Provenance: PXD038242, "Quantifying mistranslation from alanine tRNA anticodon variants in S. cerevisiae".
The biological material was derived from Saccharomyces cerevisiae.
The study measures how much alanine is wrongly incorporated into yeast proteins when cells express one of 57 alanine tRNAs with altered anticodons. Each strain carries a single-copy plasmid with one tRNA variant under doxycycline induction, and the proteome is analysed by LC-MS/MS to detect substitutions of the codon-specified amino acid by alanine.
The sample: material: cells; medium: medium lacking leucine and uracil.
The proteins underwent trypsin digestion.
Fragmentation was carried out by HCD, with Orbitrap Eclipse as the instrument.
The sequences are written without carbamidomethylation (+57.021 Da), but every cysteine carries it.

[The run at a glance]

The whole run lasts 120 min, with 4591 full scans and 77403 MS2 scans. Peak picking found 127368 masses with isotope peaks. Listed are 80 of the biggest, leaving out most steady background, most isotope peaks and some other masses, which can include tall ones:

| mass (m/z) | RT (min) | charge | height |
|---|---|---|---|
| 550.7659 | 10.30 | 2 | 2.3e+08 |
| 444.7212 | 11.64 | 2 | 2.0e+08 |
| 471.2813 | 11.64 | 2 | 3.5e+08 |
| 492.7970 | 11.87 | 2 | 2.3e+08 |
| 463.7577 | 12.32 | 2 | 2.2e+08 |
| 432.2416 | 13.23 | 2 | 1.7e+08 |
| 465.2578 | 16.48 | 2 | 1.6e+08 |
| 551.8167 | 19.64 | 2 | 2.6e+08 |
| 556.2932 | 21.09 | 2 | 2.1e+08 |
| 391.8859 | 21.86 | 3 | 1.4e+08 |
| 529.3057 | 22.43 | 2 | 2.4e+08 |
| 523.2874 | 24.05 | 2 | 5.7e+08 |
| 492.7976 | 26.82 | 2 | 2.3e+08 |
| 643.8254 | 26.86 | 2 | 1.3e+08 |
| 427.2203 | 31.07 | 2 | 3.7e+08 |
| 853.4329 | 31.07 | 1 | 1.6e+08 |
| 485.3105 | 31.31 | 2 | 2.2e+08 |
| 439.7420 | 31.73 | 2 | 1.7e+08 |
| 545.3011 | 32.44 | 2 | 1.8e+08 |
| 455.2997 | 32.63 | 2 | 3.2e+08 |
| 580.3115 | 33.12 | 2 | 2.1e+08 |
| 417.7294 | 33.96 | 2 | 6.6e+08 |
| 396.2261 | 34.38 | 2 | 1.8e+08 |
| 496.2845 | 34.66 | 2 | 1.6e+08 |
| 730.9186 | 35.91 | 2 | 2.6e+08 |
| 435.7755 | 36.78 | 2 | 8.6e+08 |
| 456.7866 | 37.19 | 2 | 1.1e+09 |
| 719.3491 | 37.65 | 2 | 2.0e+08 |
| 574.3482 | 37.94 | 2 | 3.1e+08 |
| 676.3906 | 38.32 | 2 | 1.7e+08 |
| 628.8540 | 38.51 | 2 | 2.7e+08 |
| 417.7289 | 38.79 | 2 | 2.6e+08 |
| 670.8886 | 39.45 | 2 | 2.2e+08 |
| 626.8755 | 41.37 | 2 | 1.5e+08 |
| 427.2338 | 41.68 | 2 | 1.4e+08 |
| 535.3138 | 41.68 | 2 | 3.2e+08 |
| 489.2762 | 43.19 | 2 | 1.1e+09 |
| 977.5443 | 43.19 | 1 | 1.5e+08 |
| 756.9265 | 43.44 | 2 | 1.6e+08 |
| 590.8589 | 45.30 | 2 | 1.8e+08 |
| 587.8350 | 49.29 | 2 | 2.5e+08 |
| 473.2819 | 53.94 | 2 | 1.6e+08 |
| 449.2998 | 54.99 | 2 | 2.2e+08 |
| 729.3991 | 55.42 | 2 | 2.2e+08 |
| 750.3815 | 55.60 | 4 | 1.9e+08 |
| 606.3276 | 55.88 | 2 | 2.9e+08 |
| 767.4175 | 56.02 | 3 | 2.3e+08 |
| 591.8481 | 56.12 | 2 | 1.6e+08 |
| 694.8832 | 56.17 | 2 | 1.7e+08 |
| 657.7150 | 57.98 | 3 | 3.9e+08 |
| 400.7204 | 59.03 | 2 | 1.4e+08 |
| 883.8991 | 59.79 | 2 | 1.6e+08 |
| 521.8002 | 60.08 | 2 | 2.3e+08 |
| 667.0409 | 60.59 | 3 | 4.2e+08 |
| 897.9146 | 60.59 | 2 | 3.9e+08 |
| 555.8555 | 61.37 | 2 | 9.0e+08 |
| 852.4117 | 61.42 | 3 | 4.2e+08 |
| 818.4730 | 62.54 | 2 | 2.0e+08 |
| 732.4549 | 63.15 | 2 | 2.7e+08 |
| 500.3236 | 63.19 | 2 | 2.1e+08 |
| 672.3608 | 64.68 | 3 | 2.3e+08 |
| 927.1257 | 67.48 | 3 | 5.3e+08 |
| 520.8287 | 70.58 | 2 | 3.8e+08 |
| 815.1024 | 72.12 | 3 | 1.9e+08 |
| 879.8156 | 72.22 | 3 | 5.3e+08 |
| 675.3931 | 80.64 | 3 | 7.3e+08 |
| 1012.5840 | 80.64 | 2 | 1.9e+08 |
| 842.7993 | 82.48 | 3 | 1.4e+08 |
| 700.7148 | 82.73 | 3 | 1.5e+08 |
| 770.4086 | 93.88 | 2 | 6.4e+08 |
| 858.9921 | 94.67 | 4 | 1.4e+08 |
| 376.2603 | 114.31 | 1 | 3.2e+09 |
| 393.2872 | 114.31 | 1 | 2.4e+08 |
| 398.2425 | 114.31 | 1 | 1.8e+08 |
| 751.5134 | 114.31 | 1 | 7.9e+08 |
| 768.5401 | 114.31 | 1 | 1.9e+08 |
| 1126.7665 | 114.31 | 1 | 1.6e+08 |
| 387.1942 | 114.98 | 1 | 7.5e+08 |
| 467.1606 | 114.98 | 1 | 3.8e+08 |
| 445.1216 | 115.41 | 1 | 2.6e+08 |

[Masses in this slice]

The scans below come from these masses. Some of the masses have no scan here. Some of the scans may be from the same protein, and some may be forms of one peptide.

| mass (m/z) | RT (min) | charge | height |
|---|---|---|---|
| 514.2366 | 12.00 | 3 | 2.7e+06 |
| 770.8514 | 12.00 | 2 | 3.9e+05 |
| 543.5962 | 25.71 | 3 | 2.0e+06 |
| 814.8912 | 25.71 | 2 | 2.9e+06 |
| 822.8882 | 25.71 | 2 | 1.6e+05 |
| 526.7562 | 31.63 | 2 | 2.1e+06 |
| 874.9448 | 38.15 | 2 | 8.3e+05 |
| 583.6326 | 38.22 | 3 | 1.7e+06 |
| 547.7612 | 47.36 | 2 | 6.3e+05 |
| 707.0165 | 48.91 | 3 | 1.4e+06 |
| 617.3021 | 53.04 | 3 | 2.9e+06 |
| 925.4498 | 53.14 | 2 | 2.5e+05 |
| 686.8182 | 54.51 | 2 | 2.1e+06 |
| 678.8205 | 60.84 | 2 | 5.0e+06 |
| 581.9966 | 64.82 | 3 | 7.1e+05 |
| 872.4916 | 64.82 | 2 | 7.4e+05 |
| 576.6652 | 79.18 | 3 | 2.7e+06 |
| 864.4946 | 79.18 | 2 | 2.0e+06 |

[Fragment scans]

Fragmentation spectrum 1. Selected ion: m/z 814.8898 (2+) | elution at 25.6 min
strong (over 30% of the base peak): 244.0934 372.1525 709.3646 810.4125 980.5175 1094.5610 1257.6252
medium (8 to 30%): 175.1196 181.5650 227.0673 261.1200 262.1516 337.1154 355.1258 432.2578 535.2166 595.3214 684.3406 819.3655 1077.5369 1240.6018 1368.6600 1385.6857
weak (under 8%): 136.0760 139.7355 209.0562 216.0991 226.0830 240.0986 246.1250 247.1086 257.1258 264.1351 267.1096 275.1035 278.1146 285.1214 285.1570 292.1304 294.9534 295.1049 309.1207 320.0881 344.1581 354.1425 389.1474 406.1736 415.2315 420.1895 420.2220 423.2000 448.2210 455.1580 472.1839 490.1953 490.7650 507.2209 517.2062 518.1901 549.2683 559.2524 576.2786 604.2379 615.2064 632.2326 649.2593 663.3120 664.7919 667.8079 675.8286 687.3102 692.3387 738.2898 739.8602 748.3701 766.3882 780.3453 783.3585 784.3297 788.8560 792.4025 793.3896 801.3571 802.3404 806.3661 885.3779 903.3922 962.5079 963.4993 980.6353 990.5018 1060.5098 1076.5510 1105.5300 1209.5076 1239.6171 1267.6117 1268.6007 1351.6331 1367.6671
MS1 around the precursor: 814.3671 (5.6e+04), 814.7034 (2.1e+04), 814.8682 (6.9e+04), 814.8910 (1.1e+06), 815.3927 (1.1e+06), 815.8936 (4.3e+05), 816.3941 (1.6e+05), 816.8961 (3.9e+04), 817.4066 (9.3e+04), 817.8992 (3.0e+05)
Annotated peaks: Y immonium at 136.0760 | y1 at 175.1196 | a2 at 216.0991 | b2-H2O at 226.0830 | b2-NH3 at 227.0673 | b2 at 244.0934 | int(QQ) at 257.1258 | y2 at 262.1516 | int(QY-CO) at 264.1351 | int(YN) at 278.1146 | int(NK(ac)) at 285.1570 | int(QY) at 292.1304 | a3 at 344.1581 | b3-H2O at 354.1425 | b3-NH3 at 355.1258 | b3 at 372.1525 | int(QYN) at 406.1736 | y3-NH3 at 415.2315 | int(QQY) at 420.1895 | y3 at 432.2578 | int(YNK(ac)) at 448.2210 | y7++ at 490.7650 | a4 at 507.2209 | b4-H2O at 517.2062 | b4-NH3 at 518.1901 | b4 at 535.2166 | int(YNK(ac)T) at 549.2683 | int(QYNK(ac)) at 576.2786 | y4 at 595.3214 | b5-NH3 at 632.2326 | b5 at 649.2593 | y10-H2O++ at 684.3406 | y5-NH3 at 692.3387 | y5 at 709.3646 | y11-H2O++ at 748.3701 | y6-H2O at 792.4025 | y6-NH3 at 793.3896 | b6-H2O at 801.3571 | b6-NH3 at 802.3404 | y6 at 810.4125 | b6 at 819.3655 | b7-NH3 at 903.3922 | y7-H2O at 962.5079 | y7-NH3 at 963.4993 | y7 at 980.5175 | y8-H2O at 1076.5510 | y8-NH3 at 1077.5369 | y8 at 1094.5610 | y9-H2O at 1239.6171 | y9-NH3 at 1240.6018 | y9 at 1257.6252 | y10-H2O at 1367.6671 | y10-NH3 at 1368.6600 | y10 at 1385.6857
Proposed peptide: DQQYNK(ac)TNYK(ac)SR (0.90)
From: ATP-dependent RNA helicase DBP2 (DBP2, P24783)

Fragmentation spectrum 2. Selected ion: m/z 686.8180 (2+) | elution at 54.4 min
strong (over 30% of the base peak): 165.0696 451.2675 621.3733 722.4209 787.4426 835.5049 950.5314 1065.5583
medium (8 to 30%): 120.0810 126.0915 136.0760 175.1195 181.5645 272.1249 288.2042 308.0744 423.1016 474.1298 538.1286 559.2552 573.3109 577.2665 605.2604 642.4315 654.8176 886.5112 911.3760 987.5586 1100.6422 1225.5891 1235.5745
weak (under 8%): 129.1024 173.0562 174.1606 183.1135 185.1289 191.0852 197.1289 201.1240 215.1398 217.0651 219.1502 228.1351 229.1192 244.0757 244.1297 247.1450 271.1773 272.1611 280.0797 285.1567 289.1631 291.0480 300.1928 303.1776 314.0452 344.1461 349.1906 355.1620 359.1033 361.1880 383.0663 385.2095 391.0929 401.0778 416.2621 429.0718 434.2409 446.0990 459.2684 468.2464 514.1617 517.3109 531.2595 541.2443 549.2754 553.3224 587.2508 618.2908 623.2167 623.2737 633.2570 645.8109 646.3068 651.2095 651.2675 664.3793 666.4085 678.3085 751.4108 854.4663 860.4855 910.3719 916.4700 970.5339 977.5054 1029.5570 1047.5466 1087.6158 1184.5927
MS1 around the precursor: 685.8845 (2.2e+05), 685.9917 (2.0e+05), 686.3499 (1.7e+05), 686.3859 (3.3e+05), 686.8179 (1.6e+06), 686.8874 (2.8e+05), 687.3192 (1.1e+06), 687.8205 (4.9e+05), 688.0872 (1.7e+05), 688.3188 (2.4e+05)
Annotated peaks: K(ac)-NH3 immonium at 126.0915 | Y immonium at 136.0760 | y1 at 175.1195 | int(IT-H2O) at 197.1289 | int(DI-CO) at 201.1240 | int(IT) at 215.1398 | int(DI) at 229.1192 | b2-CH4SO at 244.0757 | y2-NH3 at 271.1773 | int(TK(ac)) at 272.1611 | a2 at 280.0797 | y2 at 288.2042 | b2 at 308.0744 | int(DDI) at 344.1461 | b3-CH4SO at 359.1033 | int(CDD) at 391.0929 | b3 at 423.1016 | y3-NH3 at 434.2409 | y3 at 451.2675 | b4-CH4SO at 474.1298 | b4 at 538.1286 | y4 at 621.3733 | a5 at 623.2167 | b5 at 651.2095 | prec-CH4SO++ at 654.8176 | prec-NH3++ at 678.3085 | y5 at 722.4209 | y6 at 835.5049 | y7 at 950.5314 | y8-H2O at 1047.5466 | y8 at 1065.5583 | y9 at 1225.5891
Proposed peptide: M(ox)CDDITK(ac)YLR (0.99)
From: ATP-dependent RNA helicase DBP2 (DBP2, P24783)

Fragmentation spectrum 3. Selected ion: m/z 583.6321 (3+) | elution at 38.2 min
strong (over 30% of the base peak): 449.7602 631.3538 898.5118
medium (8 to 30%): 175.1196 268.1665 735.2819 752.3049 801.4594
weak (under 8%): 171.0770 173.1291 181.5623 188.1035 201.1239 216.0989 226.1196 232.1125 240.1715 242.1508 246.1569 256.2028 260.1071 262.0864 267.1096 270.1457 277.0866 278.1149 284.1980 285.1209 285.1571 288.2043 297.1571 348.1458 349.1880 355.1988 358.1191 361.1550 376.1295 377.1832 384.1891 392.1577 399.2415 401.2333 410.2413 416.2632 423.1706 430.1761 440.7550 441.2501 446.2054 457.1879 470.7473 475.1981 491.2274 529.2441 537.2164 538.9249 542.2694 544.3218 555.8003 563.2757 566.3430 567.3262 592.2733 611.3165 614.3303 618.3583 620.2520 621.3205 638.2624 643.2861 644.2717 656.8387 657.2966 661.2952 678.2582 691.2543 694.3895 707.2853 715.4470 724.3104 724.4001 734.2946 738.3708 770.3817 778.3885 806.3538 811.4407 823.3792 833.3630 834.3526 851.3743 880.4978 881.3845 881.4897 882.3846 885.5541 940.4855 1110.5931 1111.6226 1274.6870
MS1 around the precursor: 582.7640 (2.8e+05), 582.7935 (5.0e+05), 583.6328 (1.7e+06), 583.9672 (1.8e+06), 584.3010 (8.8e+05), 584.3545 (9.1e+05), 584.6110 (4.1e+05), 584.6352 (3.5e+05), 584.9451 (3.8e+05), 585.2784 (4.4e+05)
Annotated peaks: y1 at 175.1196 | a2 at 188.1035 | b2 at 216.0989 | int(CV-CO) at 232.1125 | int(PK(ac)-CO) at 240.1715 | int(QI) at 242.1508 | int(CV) at 260.1071 | int(TC) at 262.0864 | int(PK(ac)) at 268.1665 | int(YGG) at 278.1149 | y2 at 288.2043 | int(PK(ac)S) at 355.1988 | b3-H2O at 358.1191 | int(TCV) at 361.1550 | b3 at 376.1295 | int(VYGG) at 377.1832 | y6++ at 401.2333 | y3 at 416.2632 | int(CVY) at 423.1706 | y7-H2O++ at 440.7550 | y7-NH3++ at 441.2501 | y7++ at 449.7602 | b4-H2O at 457.1879 | b4 at 475.1981 | y4 at 544.3218 | int(PK(ac)SQQ) at 611.3165 | y5-NH3 at 614.3303 | b5-H2O at 620.2520 | y5 at 631.3538 | b5 at 638.2624 | b6-NH3 at 678.2582 | a7 at 724.3104 | int(PK(ac)SQQI) at 724.4001 | b7-H2O at 734.2946 | b7-NH3 at 735.2819 | b7 at 752.3049 | y6 at 801.4594 | a8 at 823.3792 | b8-H2O at 833.3630 | b8-NH3 at 834.3526 | b8 at 851.3743 | y7-H2O at 880.4978 | y7-NH3 at 881.4897 | y7 at 898.5118 | y10 at 1111.6226 | y11 at 1274.6870
Proposed peptide: NTCVYGGVPK(ac)SQQIR (0.99)
From: ATP-dependent RNA helicase DBP2 (DBP2, P24783)

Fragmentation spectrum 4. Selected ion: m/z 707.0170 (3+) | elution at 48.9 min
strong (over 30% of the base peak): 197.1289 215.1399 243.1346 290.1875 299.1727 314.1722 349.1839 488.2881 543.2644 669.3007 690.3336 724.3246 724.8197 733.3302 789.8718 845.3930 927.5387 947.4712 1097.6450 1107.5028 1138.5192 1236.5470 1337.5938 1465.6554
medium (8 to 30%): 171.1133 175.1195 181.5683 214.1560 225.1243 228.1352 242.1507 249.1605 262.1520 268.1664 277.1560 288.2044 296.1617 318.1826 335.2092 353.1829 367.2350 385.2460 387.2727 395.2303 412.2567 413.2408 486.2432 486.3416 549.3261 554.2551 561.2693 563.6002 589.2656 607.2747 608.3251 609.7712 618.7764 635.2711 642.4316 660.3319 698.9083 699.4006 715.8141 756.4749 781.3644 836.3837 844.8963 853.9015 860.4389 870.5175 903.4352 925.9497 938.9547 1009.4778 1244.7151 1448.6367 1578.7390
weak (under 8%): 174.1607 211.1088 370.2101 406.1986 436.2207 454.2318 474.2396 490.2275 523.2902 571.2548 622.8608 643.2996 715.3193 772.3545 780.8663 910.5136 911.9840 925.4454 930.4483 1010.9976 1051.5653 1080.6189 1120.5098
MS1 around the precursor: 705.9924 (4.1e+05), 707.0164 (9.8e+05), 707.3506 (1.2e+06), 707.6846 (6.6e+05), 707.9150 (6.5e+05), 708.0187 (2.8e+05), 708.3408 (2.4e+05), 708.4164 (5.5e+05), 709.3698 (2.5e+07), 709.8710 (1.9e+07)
Annotated peaks: int(AV) at 171.1133 | y1 at 175.1195 | int(QI-CO) at 214.1560 | a2 at 215.1399 | b2-H2O at 225.1243 | int(VQ) at 228.1352 | int(QI) at 242.1507 | b2 at 243.1346 | y2 at 262.1520 | int(K(ac)F-CO) at 290.1875 | b3-H2O at 296.1617 | int(AVQ) at 299.1727 | b3 at 314.1722 | int(K(ac)F) at 318.1826 | y3 at 349.1839 | int(QIQ) at 370.2101 | a4 at 385.2460 | b4-H2O at 395.2303 | int(LAVQ) at 412.2567 | b4 at 413.2408 | y8++ at 474.2396 | y4 at 486.2432 | b5-H2O at 523.2902 | y5 at 543.2644 | y9++ at 554.2551 | y10-H2O++ at 609.7712 | y10++ at 618.7764 | y11++ at 669.3007 | y6 at 690.3336 | y12-H2O++ at 724.3246 | y12-NH3++ at 724.8197 | y12++ at 733.3302 | y13-H2O++ at 780.8663 | y13-NH3++ at 781.3644 | y13++ at 789.8718 | y14-H2O++ at 844.8963 | y14-NH3++ at 845.3930 | y14++ at 853.9015 | y7 at 860.4389 | y15++ at 903.4352 | y8-NH3 at 930.4483 | y16++ at 938.9547 | y8 at 947.4712 | y9 at 1107.5028 | y10 at 1236.5470 | y11 at 1337.5938 | y12-NH3 at 1448.6367 | y12 at 1465.6554 | y13 at 1578.7390
Proposed peptide: ELAVQIQTECSK(ac)FGHSSR (0.99)
From: ATP-dependent RNA helicase DBP2 (DBP2, P24783)

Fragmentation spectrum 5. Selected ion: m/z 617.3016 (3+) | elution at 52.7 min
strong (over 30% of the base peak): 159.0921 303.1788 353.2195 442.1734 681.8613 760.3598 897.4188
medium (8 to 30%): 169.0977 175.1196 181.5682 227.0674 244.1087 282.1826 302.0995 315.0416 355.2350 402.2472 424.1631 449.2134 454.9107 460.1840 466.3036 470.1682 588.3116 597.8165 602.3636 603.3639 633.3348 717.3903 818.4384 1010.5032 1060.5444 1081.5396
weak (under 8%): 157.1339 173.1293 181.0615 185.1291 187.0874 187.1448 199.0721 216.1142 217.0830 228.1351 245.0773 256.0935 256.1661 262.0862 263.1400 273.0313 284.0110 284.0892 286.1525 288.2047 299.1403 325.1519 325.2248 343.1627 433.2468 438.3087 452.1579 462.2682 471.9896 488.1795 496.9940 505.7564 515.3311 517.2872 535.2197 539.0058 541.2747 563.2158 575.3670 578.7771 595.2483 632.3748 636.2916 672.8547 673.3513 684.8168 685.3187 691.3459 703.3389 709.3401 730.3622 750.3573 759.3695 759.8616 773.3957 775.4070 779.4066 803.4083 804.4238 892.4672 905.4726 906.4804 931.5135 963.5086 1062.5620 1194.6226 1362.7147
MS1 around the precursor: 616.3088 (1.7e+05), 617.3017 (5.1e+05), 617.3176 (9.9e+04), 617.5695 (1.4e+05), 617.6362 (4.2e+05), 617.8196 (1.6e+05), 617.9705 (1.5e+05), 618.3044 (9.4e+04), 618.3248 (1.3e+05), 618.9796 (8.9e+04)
Annotated peaks: int(AL-CO) at 157.1339 | W immonium at 159.0921 | int(PA) at 169.0977 | y1 at 175.1196 | int(AL) at 185.1291 | int(GW-CO) at 216.1142 | a2 at 217.0830 | b2-H2O at 227.0674 | int(GW) at 244.1087 | b2 at 245.0773 | int(ALA) at 256.1661 | int(PAL) at 282.1826 | b3-H2O at 284.0892 | y2-NH3 at 286.1525 | b3 at 302.0995 | y2 at 303.1788 | int(GDK(ac)) at 343.1627 | int(PALA) at 353.2195 | y7++ at 449.2134 | a4 at 460.1840 | int(PALAI) at 466.3036 | b4-H2O at 470.1682 | b4 at 488.1795 | y8++ at 505.7564 | y9++ at 541.2747 | y4 at 588.3116 | y10++ at 597.8165 | int(PALAIH) at 603.3639 | y11++ at 633.3348 | y12-H2O++ at 672.8547 | y12-NH3++ at 673.3513 | y12++ at 681.8613 | y5 at 703.3389 | y6 at 760.3598 | y14++ at 803.4083 | y7 at 897.4188 | y8 at 1010.5032 | y9 at 1081.5396 | y10 at 1194.6226 | y12 at 1362.7147
Proposed peptide: EDGWPALAIHGDK(ac)DQR (0.99)
From: ATP-dependent RNA helicase DBP2 (DBP2, P24783)

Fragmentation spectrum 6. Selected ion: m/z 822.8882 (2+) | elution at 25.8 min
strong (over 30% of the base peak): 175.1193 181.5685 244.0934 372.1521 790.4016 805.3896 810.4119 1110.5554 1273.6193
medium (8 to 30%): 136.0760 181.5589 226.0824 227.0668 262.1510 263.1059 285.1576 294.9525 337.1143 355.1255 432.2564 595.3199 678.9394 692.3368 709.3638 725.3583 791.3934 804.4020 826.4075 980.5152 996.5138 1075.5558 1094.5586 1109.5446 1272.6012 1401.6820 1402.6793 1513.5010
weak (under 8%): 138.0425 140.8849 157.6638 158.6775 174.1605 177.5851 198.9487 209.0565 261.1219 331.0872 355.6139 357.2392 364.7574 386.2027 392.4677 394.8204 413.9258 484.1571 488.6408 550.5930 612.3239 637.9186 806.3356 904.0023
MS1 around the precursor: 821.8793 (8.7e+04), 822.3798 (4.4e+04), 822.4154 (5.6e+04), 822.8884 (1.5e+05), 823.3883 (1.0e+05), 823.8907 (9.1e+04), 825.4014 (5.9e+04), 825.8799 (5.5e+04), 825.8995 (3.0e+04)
Compared with scan 1, the neutral mass is about 16.00 Da heavier. Shared peaks include scan 1's b2, b3, y1 and y2. Moved by the same mass: that scan's y7 to 996.5138, y8 to 1110.5554, y9 to 1273.6193, y10 to 1401.6820.
Annotated peaks: Y immonium at 136.0760 | y1 at 175.1193 | b2-H2O at 226.0824 | b2-NH3 at 227.0668 | b2 at 244.0934 | y2 at 262.1510 | b3-NH3 at 355.1255 | b3 at 372.1521 | y10-H2O++ at 692.3368 | y7 at 996.5138 | y8 at 1110.5554 | y9 at 1273.6193 | y10 at 1401.6820 | y10 isotope at 1402.6793
Proposed peptide: DQQYNKTNYK(succ)SR (0.70); alternatively DQQYNK(succ)TNYKSR (0.20)
The fragments leave the site open.
From: ATP-dependent RNA helicase DBP2 (DBP2, P24783)

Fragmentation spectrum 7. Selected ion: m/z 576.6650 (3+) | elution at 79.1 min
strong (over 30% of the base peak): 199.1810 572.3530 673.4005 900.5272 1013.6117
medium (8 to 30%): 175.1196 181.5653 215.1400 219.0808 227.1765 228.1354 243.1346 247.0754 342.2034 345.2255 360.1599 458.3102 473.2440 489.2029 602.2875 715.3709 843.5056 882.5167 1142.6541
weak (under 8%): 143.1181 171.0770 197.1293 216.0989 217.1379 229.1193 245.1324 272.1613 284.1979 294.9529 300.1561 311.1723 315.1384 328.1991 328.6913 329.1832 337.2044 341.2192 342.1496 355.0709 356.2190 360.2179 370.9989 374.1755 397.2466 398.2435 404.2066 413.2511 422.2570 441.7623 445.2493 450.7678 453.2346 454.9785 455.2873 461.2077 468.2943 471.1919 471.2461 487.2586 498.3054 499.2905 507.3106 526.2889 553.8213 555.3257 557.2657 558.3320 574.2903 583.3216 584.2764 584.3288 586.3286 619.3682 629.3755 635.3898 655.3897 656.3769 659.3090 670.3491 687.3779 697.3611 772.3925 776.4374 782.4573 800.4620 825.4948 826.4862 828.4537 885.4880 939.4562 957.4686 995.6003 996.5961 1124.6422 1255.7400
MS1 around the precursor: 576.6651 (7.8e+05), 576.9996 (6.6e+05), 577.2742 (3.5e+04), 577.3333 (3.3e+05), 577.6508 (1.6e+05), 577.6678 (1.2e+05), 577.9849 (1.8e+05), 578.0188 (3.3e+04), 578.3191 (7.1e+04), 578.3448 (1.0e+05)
Annotated peaks: K(ac) immonium at 143.1181 | y1 at 175.1196 | a2 at 199.1810 | int(LE-CO) at 215.1400 | int(TN) at 216.0989 | int(ML-CO) at 217.1379 | int(DM-CO) at 219.0808 | b2 at 227.1765 | int(GK(ac)) at 228.1354 | int(ID) at 229.1193 | int(LE) at 243.1346 | int(ML) at 245.1324 | int(DM) at 247.0754 | int(K(ac)T) at 272.1613 | int(LK(ac)) at 284.1979 | int(EIG) at 300.1561 | int(GK(ac)T-H2O) at 311.1723 | y2-NH3 at 328.1991 | y5-NH3++ at 328.6913 | int(GK(ac)T) at 329.1832 | y5++ at 337.2044 | int(IGK(ac)) at 341.2192 | b3 at 342.2034 | y2 at 345.2255 | int(LEI) at 356.2190 | int(IDM) at 360.1599 | int(MLE) at 374.1755 | int(NLK(ac)) at 398.2435 | y6-H2O++ at 413.2511 | y6++ at 422.2570 | y7-H2O++ at 441.7623 | a4 at 445.2493 | y7++ at 450.7678 | y3 at 458.3102 | b4 at 473.2440 | int(MLEI) at 487.2586 | int(DMLE) at 489.2029 | y8-H2O++ at 498.3054 | int(K(ac)TNL) at 499.2905 | y8++ at 507.3106 | y4-NH3 at 555.3257 | a5 at 558.3320 | y4 at 572.3530 | b5 at 586.3286 | y10-H2O++ at 619.3682 | y5-H2O at 655.3897 | y5-NH3 at 656.3769 | y5 at 673.4005 | a6 at 687.3779 | b6-H2O at 697.3611 | b6 at 715.3709 | a7 at 800.4620 | y6-H2O at 825.4948 | y6-NH3 at 826.4862 | b7 at 828.4537 | y6 at 843.5056 | y7-H2O at 882.5167 | y7 at 900.5272 | y8-H2O at 995.6003 | y8-H2O isotope at 996.5961 | y8 at 1013.6117 | y9-H2O at 1124.6422 | y9 at 1142.6541 | y10 at 1255.7400
Proposed peptide: LIDMLEIGK(ac)TNLK(ac)R (0.90)
From: ATP-dependent RNA helicase DBP2 (DBP2, P24783)

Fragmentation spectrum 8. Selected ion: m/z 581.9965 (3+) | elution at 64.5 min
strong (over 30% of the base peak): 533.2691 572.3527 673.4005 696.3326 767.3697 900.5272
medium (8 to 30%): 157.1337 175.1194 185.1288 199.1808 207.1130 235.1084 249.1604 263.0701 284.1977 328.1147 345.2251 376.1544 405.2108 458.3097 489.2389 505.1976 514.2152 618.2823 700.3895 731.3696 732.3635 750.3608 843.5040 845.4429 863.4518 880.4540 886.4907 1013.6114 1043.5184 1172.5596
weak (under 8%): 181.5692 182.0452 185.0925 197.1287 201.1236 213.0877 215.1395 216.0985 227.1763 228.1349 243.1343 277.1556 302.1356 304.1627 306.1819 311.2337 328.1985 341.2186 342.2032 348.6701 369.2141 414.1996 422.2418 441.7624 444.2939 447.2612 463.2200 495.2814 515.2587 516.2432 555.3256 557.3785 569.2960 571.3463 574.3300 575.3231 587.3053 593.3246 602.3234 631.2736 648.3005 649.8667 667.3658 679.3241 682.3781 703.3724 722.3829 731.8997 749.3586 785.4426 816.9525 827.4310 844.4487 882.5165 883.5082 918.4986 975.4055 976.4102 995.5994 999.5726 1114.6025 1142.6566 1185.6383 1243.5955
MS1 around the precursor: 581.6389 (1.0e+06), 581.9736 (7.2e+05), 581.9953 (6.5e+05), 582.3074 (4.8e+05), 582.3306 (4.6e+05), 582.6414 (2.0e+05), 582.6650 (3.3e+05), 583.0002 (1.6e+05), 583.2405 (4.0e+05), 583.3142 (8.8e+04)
Compared with scan 7, this peptide measures about 15.99 Da heavier. The peaks in common include scan 7's y2, y3, y4, y5, y6, y7, y8 and y9. Shifted by that mass: scan 7's b4 to 489.2389, b5 to 602.3234, b6 to 731.3696, b7 to 844.4487.
Annotated peaks: y1 at 175.1194 | a2 at 199.1808 | b2 at 227.1763 | y2-NH3 at 328.1985 | int(IGK(ac)) at 341.2186 | b3 at 342.2032 | y2 at 345.2251 | int(IDM(ox)) at 376.1544 | y7-H2O++ at 441.7624 | y3 at 458.3097 | b4 at 489.2389 | int(DM(ox)LE) at 505.1976 | y4-NH3 at 555.3256 | y4 at 572.3527 | a5 at 574.3300 | b5 at 602.3234 | b6-CH4SO at 667.3658 | y5 at 673.4005 | a6 at 703.3724 | b6 at 731.3696 | y6 at 843.5040 | b7 at 844.4487 | y7-H2O at 882.5165 | y7-NH3 at 883.5082 | y7 at 900.5272 | y8-H2O at 995.5994 | y8 at 1013.6114 | y9 at 1142.6566
Proposed peptide: LIDM(ox)LEIGK(ac)TNLK(ac)R (0.90)
From: ATP-dependent RNA helicase DBP2 (DBP2, P24783)

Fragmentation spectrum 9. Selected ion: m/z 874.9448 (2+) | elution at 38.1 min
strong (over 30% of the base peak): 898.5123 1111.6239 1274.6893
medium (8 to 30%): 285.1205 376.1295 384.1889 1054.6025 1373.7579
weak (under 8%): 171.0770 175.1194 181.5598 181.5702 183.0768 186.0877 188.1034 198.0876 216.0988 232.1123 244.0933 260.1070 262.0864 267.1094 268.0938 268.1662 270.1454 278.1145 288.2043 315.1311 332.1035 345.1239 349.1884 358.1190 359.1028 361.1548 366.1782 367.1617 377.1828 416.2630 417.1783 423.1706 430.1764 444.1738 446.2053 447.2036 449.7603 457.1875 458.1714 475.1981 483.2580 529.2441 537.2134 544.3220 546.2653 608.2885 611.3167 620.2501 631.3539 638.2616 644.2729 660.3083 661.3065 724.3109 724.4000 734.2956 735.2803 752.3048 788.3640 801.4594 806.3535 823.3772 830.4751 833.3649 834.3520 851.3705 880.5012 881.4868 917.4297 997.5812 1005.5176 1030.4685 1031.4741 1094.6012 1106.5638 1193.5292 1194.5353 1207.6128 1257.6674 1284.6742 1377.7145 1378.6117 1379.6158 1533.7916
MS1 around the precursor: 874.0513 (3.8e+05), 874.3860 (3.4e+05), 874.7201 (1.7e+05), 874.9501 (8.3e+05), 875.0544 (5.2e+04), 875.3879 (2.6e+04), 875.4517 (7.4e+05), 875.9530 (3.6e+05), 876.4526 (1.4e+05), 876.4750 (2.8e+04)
Same neutral mass as scan 3, in a different charge state and at about the same time. Recurring here: scan 3's y3, y4, y5, y6, y7, y7++, y10 and y11.
Annotated peaks: y1 at 175.1194 | a2 at 188.1034 | b2-H2O at 198.0876 | b2 at 216.0988 | int(CV-CO) at 232.1123 | int(CV) at 260.1070 | int(TC) at 262.0864 | int(PK(ac)) at 268.1662 | int(YGG) at 278.1145 | y2 at 288.2043 | b3-H2O at 358.1190 | b3-NH3 at 359.1028 | int(TCV) at 361.1548 | b3 at 376.1295 | int(VYGG) at 377.1828 | y3 at 416.2630 | int(CVY) at 423.1706 | a4 at 447.2036 | y7++ at 449.7603 | b4-H2O at 457.1875 | b4-NH3 at 458.1714 | b4 at 475.1981 | int(PK(ac)SQ) at 483.2580 | y4 at 544.3220 | int(PK(ac)SQQ) at 611.3167 | b5-H2O at 620.2501 | y5 at 631.3539 | b5 at 638.2616 | a7 at 724.3109 | int(PK(ac)SQQI) at 724.4000 | b7-H2O at 734.2956 | b7-NH3 at 735.2803 | b7 at 752.3048 | y6 at 801.4594 | a8 at 823.3772 | b8-H2O at 833.3649 | b8-NH3 at 834.3520 | b8 at 851.3705 | y7-H2O at 880.5012 | y7-NH3 at 881.4868 | y7 at 898.5123 | y8 at 997.5812 | y9 at 1054.6025 | y10-NH3 at 1094.6012 | y10 at 1111.6239 | y11-NH3 at 1257.6674 | y11 at 1274.6893 | y12 at 1373.7579 | y13 at 1533.7916
Proposed peptide: NTCVYGGVPK(ac)SQQIR (0.99)
From: ATP-dependent RNA helicase DBP2 (DBP2, P24783)

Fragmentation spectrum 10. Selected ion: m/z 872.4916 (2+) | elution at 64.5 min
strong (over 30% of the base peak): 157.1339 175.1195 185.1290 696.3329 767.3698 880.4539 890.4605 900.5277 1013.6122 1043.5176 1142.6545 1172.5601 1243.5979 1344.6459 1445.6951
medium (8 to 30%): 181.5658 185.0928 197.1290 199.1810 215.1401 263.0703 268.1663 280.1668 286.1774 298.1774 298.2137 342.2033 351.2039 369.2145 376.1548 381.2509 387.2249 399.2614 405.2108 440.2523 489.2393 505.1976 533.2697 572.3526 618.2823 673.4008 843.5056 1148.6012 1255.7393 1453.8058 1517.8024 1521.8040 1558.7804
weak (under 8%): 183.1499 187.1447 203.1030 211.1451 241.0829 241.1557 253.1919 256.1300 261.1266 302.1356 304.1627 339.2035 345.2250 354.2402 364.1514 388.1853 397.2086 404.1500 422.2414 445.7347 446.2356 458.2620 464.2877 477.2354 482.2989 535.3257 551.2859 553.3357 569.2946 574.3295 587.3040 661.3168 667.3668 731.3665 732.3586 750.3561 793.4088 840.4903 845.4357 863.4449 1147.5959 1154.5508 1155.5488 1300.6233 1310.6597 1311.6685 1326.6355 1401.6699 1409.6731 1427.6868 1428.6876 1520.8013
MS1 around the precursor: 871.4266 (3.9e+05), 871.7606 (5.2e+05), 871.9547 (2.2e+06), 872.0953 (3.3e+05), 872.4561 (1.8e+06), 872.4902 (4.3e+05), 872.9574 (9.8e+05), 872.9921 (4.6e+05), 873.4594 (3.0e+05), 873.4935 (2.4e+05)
Same neutral mass as scan 8, in a different charge state and at about the same time. The peaks in common include that scan's y1, y2, y4, y5, y6, y7, y8 and y9.
Annotated peaks: y1 at 175.1195 | a2 at 199.1810 | b3 at 342.2033 | y2 at 345.2250 | b4 at 489.2393 | y4 at 572.3526 | b6-CH4SO at 667.3668 | y5 at 673.4008 | b6 at 731.3665 | prec-CH4SO++ at 840.4903 | y6 at 843.5056 | y7 at 900.5277 | y8 at 1013.6122 | y9 at 1142.6545 | y10 at 1255.7393 | y12-CH4SO at 1453.8058 | y12 at 1517.8024
Proposed peptide: LIDM(ox)LEIGK(ac)TNLK(ac)R (0.90)
From: ATP-dependent RNA helicase DBP2 (DBP2, P24783)

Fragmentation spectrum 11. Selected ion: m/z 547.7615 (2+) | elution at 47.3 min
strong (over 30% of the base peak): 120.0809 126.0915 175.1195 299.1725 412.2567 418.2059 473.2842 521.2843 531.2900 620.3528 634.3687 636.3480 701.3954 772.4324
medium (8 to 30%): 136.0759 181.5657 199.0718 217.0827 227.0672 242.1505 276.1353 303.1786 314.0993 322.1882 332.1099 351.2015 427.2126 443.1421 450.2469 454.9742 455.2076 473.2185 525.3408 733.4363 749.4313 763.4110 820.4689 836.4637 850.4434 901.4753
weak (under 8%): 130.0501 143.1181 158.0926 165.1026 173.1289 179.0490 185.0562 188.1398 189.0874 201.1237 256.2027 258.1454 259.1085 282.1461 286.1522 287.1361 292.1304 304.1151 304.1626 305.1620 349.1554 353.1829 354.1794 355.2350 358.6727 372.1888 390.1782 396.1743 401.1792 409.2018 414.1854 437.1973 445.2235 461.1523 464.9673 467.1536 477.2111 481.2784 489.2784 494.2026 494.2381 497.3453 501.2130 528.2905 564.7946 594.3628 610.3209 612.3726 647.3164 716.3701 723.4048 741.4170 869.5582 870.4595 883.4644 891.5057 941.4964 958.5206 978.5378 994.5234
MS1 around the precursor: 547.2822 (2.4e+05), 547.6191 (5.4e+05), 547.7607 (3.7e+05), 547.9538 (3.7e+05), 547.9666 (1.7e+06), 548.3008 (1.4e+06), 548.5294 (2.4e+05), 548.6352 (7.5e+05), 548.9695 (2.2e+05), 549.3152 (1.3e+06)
Annotated peaks: F immonium at 120.0809 | b1 at 130.0501 | y1-NH3 at 158.0926 | y1 at 175.1195 | a2 at 217.0827 | b2-H2O at 227.0672 | a3 at 304.1151 | y2-NH3 at 305.1620 | b3-H2O at 314.0993 | y2 at 322.1882 | b3 at 332.1099 | b4-H2O at 443.1421 | y3 at 450.2469 | b4 at 461.1523 | y4 at 521.2843 | y5 at 634.3687 | y6 at 763.4110 | y7 at 850.4434
Proposed peptide: (ac)-SDSEIAQFR (0.90)
From: ATP-dependent RNA helicase DBP2 (DBP2, P24783)

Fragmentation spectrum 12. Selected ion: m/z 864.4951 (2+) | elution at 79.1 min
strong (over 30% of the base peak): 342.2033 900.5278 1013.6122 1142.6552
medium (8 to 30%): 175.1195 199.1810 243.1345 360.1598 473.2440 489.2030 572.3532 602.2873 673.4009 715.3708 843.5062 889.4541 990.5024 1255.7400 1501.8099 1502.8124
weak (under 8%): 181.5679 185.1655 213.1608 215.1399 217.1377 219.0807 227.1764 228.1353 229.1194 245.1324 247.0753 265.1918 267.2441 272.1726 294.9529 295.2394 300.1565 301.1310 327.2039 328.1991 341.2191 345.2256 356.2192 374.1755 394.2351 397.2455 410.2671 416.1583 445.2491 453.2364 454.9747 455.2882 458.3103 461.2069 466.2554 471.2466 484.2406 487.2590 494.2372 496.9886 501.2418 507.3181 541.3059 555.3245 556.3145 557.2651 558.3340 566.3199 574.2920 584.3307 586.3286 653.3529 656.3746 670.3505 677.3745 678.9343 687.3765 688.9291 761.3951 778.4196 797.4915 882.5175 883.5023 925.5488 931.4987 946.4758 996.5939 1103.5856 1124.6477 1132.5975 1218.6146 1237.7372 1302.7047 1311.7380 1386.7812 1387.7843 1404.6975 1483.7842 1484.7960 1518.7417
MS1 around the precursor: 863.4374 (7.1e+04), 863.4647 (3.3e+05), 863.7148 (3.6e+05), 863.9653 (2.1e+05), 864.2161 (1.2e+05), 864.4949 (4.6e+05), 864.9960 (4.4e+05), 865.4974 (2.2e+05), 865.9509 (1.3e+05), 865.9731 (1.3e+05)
The same neutral mass as scan 7, at another charge and at about the same time. The peaks in common include scan 7's y3, y4, y5, y6, y7, y8, y9 and y10.
Annotated peaks: y1 at 175.1195 | a2 at 199.1810 | int(LE-CO) at 215.1399 | int(ML-CO) at 217.1377 | int(DM-CO) at 219.0807 | b2 at 227.1764 | int(GK(ac)) at 228.1353 | int(ID) at 229.1194 | int(LE) at 243.1345 | int(ML) at 245.1324 | int(DM) at 247.0753 | int(EIG) at 300.1565 | y2-NH3 at 328.1991 | int(IGK(ac)) at 341.2191 | b3 at 342.2033 | y2 at 345.2256 | int(LEI) at 356.2192 | int(IDM) at 360.1598 | int(MLE) at 374.1755 | a4 at 445.2491 | y3 at 458.3103 | b4 at 473.2440 | int(MLEI) at 487.2590 | int(DMLE) at 489.2030 | y4-NH3 at 555.3245 | a5 at 558.3340 | y4 at 572.3532 | b5 at 586.3286 | y5-NH3 at 656.3746 | y5 at 673.4009 | a6 at 687.3765 | b6 at 715.3708 | y6 at 843.5062 | y7-H2O at 882.5175 | y7-NH3 at 883.5023 | y7 at 900.5278 | y8-NH3 at 996.5939 | y8 at 1013.6122 | y9-H2O at 1124.6477 | y9 at 1142.6552 | y10-H2O at 1237.7372 | y10 at 1255.7400 | y11 at 1386.7812 | y11 isotope at 1387.7843 | y12 at 1501.8099 | y12 isotope at 1502.8124
Proposed peptide: LIDMLEIGK(ac)TNLK(ac)R (0.90)
From: ATP-dependent RNA helicase DBP2 (DBP2, P24783)

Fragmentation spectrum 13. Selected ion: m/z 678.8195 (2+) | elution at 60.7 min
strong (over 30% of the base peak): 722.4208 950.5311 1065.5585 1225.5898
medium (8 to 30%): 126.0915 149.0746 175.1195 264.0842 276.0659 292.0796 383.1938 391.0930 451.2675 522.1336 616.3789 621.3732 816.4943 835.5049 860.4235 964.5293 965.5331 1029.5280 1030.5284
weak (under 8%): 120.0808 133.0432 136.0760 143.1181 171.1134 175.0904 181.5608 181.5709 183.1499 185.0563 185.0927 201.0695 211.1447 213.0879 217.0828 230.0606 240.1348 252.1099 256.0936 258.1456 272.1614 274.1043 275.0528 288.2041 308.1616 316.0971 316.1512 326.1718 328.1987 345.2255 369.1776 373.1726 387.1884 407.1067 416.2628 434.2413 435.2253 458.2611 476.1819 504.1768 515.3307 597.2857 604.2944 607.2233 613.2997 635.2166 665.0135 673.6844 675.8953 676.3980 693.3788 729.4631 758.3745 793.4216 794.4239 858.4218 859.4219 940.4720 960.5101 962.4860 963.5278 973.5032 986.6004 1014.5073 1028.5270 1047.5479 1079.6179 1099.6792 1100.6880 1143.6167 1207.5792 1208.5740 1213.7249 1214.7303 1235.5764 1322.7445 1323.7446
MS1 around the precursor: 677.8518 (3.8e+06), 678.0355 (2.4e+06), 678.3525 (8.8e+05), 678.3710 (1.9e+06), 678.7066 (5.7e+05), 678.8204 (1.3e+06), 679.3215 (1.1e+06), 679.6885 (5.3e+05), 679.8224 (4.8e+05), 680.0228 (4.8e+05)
Compared with scan 2, this peptide measures about 16.00 Da lighter. Shared peaks include that scan's y2, y3, y4, y5, y6, y7, y8 and y9. Shifted by that mass: scan 2's b2 to 292.0796, b3 to 407.1067, b4 to 522.1336, b5 to 635.2166.
Annotated peaks: K(ac)-NH3 immonium at 126.0915 | C(cam) immonium at 133.0432 | Y immonium at 136.0760 | K(ac) immonium at 143.1181 | y1 at 175.1195 | a2 at 264.0842 | int(TK(ac)) at 272.1614 | int(CD) at 276.0659 | y2 at 288.2041 | b2 at 292.0796 | int(CDD) at 391.0930 | b3 at 407.1067 | y3-NH3 at 434.2413 | int(TK(ac)Y) at 435.2253 | y3 at 451.2675 | int(CDDI) at 504.1768 | b4 at 522.1336 | y9-H2O++ at 604.2944 | a5 at 607.2233 | y9++ at 613.2997 | y4 at 621.3732 | b5 at 635.2166 | y5 at 722.4208 | y6 at 835.5049 | y7 at 950.5311 | y8-H2O at 1047.5479 | y8 at 1065.5585 | y9-H2O at 1207.5792 | y9-NH3 at 1208.5740 | y9 at 1225.5898
Proposed peptide: MCDDITK(ac)YLR (0.99)
From: ATP-dependent RNA helicase DBP2 (DBP2, P24783)

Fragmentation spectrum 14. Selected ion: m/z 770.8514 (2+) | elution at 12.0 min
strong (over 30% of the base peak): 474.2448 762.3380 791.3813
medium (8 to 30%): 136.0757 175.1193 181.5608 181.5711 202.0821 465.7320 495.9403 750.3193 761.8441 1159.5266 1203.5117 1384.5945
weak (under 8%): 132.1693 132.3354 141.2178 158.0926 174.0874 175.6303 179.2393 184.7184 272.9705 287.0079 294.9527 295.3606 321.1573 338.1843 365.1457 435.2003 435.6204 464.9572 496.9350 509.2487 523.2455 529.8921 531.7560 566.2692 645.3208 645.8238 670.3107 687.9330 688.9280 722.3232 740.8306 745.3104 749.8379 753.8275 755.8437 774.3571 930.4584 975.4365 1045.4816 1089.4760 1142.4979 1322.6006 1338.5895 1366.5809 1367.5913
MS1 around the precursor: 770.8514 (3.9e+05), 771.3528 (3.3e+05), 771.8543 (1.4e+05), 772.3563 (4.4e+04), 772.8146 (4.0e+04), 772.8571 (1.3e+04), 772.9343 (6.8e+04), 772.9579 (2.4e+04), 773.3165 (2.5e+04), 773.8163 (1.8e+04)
Annotated peaks: Y immonium at 136.0757 | y1-NH3 at 158.0926 | a2 at 174.0874 | y1 at 175.1193 | b2 at 202.0821 | y2-NH3 at 321.1573 | y2 at 338.1843 | b3 at 365.1457 | y3-NH3 at 435.2003 | y8-NH3++ at 465.7320 | y8++ at 474.2448 | y4 at 509.2487 | y9-NH3++ at 523.2455 | y9++ at 531.7560 | y5 at 566.2692 | y11++ at 670.3107 | a6 at 722.3232 | b6 at 750.3193 | prec-H2O++ at 761.8441 | prec-NH3++ at 762.3380 | y7-NH3 at 774.3571 | y7 at 791.3813 | y8-NH3 at 930.4584 | b8 at 975.4365 | y9-NH3 at 1045.4816 | b10 at 1089.4760 | y10-NH3 at 1159.5266 | b11 at 1203.5117 | y11-NH3 at 1322.6006 | a12 at 1338.5895 | b12 at 1366.5809 | b12 isotope at 1367.5913
Proposed peptide: NSYNDRPQGGNYR (0.99)
From: ATP-dependent RNA helicase DBP2 (DBP2, P24783)

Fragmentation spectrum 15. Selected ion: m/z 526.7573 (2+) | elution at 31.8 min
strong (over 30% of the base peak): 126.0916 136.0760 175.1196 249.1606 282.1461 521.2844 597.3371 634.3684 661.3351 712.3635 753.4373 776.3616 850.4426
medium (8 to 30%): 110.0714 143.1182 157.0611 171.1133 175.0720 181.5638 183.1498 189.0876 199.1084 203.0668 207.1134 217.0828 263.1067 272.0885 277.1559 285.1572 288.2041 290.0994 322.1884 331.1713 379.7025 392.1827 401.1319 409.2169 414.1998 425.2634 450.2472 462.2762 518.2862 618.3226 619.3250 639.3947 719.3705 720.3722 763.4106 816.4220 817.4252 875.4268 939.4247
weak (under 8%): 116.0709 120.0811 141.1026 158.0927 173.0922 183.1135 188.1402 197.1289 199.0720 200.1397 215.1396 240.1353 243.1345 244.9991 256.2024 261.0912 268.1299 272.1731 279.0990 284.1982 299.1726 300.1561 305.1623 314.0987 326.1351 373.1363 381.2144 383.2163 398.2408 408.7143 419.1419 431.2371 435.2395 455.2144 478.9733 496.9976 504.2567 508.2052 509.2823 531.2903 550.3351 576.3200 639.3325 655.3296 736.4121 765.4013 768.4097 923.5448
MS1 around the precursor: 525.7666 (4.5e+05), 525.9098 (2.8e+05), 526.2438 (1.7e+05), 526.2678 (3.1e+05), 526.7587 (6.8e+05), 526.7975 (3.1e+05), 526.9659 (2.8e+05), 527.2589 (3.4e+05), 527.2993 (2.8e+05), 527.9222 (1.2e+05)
Relative to scan 11, this peptide measures about 42.01 Da lighter. Recurring here: scan 11's y1, y2, y3, y4, y5, y6 and y7. Shifted by that mass: that scan's b3 to 290.0994, b4 to 419.1419.
Annotated peaks: F immonium at 120.0811 | y1-NH3 at 158.0927 | a2 at 175.0720 | y1 at 175.1196 | b2 at 203.0668 | b3-H2O at 272.0885 | b3 at 290.0994 | y2-NH3 at 305.1623 | y2 at 322.1884 | b4-H2O at 401.1319 | b4 at 419.1419 | y3 at 450.2472 | y4-NH3 at 504.2567 | y4 at 521.2844 | y5 at 634.3684 | y6 at 763.4106 | y7 at 850.4426
Proposed peptide: SDSEIAQFR (0.99)
From: ATP-dependent RNA helicase DBP2 (DBP2, P24783)

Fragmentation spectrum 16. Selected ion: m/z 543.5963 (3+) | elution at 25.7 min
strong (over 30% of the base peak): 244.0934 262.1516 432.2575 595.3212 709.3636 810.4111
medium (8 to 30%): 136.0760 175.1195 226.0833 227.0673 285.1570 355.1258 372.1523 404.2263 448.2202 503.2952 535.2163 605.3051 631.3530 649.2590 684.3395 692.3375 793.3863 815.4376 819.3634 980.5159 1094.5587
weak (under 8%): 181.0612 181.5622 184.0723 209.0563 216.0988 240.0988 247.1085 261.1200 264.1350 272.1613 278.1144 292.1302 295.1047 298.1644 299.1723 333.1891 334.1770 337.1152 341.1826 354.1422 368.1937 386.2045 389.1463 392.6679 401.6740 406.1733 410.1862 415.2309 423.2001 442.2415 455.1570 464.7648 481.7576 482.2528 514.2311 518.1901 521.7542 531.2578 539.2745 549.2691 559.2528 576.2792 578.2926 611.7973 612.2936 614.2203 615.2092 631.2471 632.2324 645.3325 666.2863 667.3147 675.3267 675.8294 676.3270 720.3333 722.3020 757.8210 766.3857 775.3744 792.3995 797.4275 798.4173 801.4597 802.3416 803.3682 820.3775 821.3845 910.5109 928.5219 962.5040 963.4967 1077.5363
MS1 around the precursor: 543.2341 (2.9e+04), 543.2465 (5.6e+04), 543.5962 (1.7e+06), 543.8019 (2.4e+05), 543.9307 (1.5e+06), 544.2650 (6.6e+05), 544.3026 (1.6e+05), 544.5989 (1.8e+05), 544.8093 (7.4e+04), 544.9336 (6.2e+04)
The same neutral mass as scan 1, at another charge and at about the same time. Shared peaks include that scan's y1, y2, y3, y4, y5, y6, y7 and y8.
Annotated peaks: Y immonium at 136.0760 | y1 at 175.1195 | a2 at 216.0988 | b2-H2O at 226.0833 | b2-NH3 at 227.0673 | b2 at 244.0934 | y2 at 262.1516 | int(QY-CO) at 264.1350 | int(K(ac)T) at 272.1613 | int(YN) at 278.1144 | int(NK(ac)) at 285.1570 | int(QY) at 292.1302 | y4++ at 298.1644 | int(YK(ac)) at 334.1770 | b3-H2O at 354.1422 | b3-NH3 at 355.1258 | int(NK(ac)T-H2O) at 368.1937 | b3 at 372.1523 | int(NK(ac)T) at 386.2045 | b6-NH3++ at 401.6740 | int(QYN) at 406.1733 | b6++ at 410.1862 | y3-NH3 at 415.2309 | y3 at 432.2575 | int(YNK(ac)) at 448.2202 | y7-H2O++ at 481.7576 | y7-NH3++ at 482.2528 | b4-NH3 at 518.1901 | b4 at 535.2163 | y8-NH3++ at 539.2745 | int(YNK(ac)T) at 549.2691 | int(QYNK(ac)) at 576.2792 | y4-NH3 at 578.2926 | y4 at 595.3212 | b5-H2O at 631.2471 | b5-NH3 at 632.2324 | b5 at 649.2590 | y10-H2O++ at 684.3395 | y5-NH3 at 692.3375 | y5 at 709.3636 | y6-H2O at 792.3995 | y6-NH3 at 793.3863 | b6-NH3 at 802.3416 | y6 at 810.4111 | b6 at 819.3634 | y7-H2O at 962.5040 | y7-NH3 at 963.4967 | y7 at 980.5159 | y8-NH3 at 1077.5363 | y8 at 1094.5587
Proposed peptide: DQQYNK(ac)TNYK(ac)SR (0.90)
From: ATP-dependent RNA helicase DBP2 (DBP2, P24783)

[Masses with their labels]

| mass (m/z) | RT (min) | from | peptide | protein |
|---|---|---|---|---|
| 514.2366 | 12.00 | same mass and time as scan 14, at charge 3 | NSYNDRPQGGNYR | DBP2 |
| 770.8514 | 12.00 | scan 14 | NSYNDRPQGGNYR | DBP2 |
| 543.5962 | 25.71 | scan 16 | DQQYNK(ac)TNYK(ac)SR | DBP2 |
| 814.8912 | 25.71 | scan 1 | DQQYNK(ac)TNYK(ac)SR | DBP2 |
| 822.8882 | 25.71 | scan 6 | DQQYNKTNYK(succ)SR (site uncertain) | DBP2 |
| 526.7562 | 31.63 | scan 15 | SDSEIAQFR | DBP2 |
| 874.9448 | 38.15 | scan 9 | NTCVYGGVPK(ac)SQQIR | DBP2 |
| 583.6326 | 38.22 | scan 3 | NTCVYGGVPK(ac)SQQIR | DBP2 |
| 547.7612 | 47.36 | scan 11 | (ac)-SDSEIAQFR | DBP2 |
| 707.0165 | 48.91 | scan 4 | ELAVQIQTECSK(ac)FGHSSR | DBP2 |
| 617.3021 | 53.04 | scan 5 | EDGWPALAIHGDK(ac)DQR | DBP2 |
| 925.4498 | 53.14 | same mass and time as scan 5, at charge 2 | EDGWPALAIHGDK(ac)DQR | DBP2 |
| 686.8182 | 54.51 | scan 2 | M(ox)CDDITK(ac)YLR | DBP2 |
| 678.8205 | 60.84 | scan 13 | MCDDITK(ac)YLR | DBP2 |
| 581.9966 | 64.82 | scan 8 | LIDM(ox)LEIGK(ac)TNLK(ac)R | DBP2 |
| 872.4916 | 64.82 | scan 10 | LIDM(ox)LEIGK(ac)TNLK(ac)R | DBP2 |
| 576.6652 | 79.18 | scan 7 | LIDMLEIGK(ac)TNLK(ac)R | DBP2 |
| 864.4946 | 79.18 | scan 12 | LIDMLEIGK(ac)TNLK(ac)R | DBP2 |

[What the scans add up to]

- Scans 1, 2, 3, 4, 5, 6, 7, 8, 9, 10, 11, 12, 13, 14, 15 and 16: 8 peptides of ATP-dependent RNA helicase DBP2 (DBP2, P24783). These scans cover residues 7-18, 31-43, 88-96, 197-214, 217-231, 247-260 and 372-397 of its 546 residues.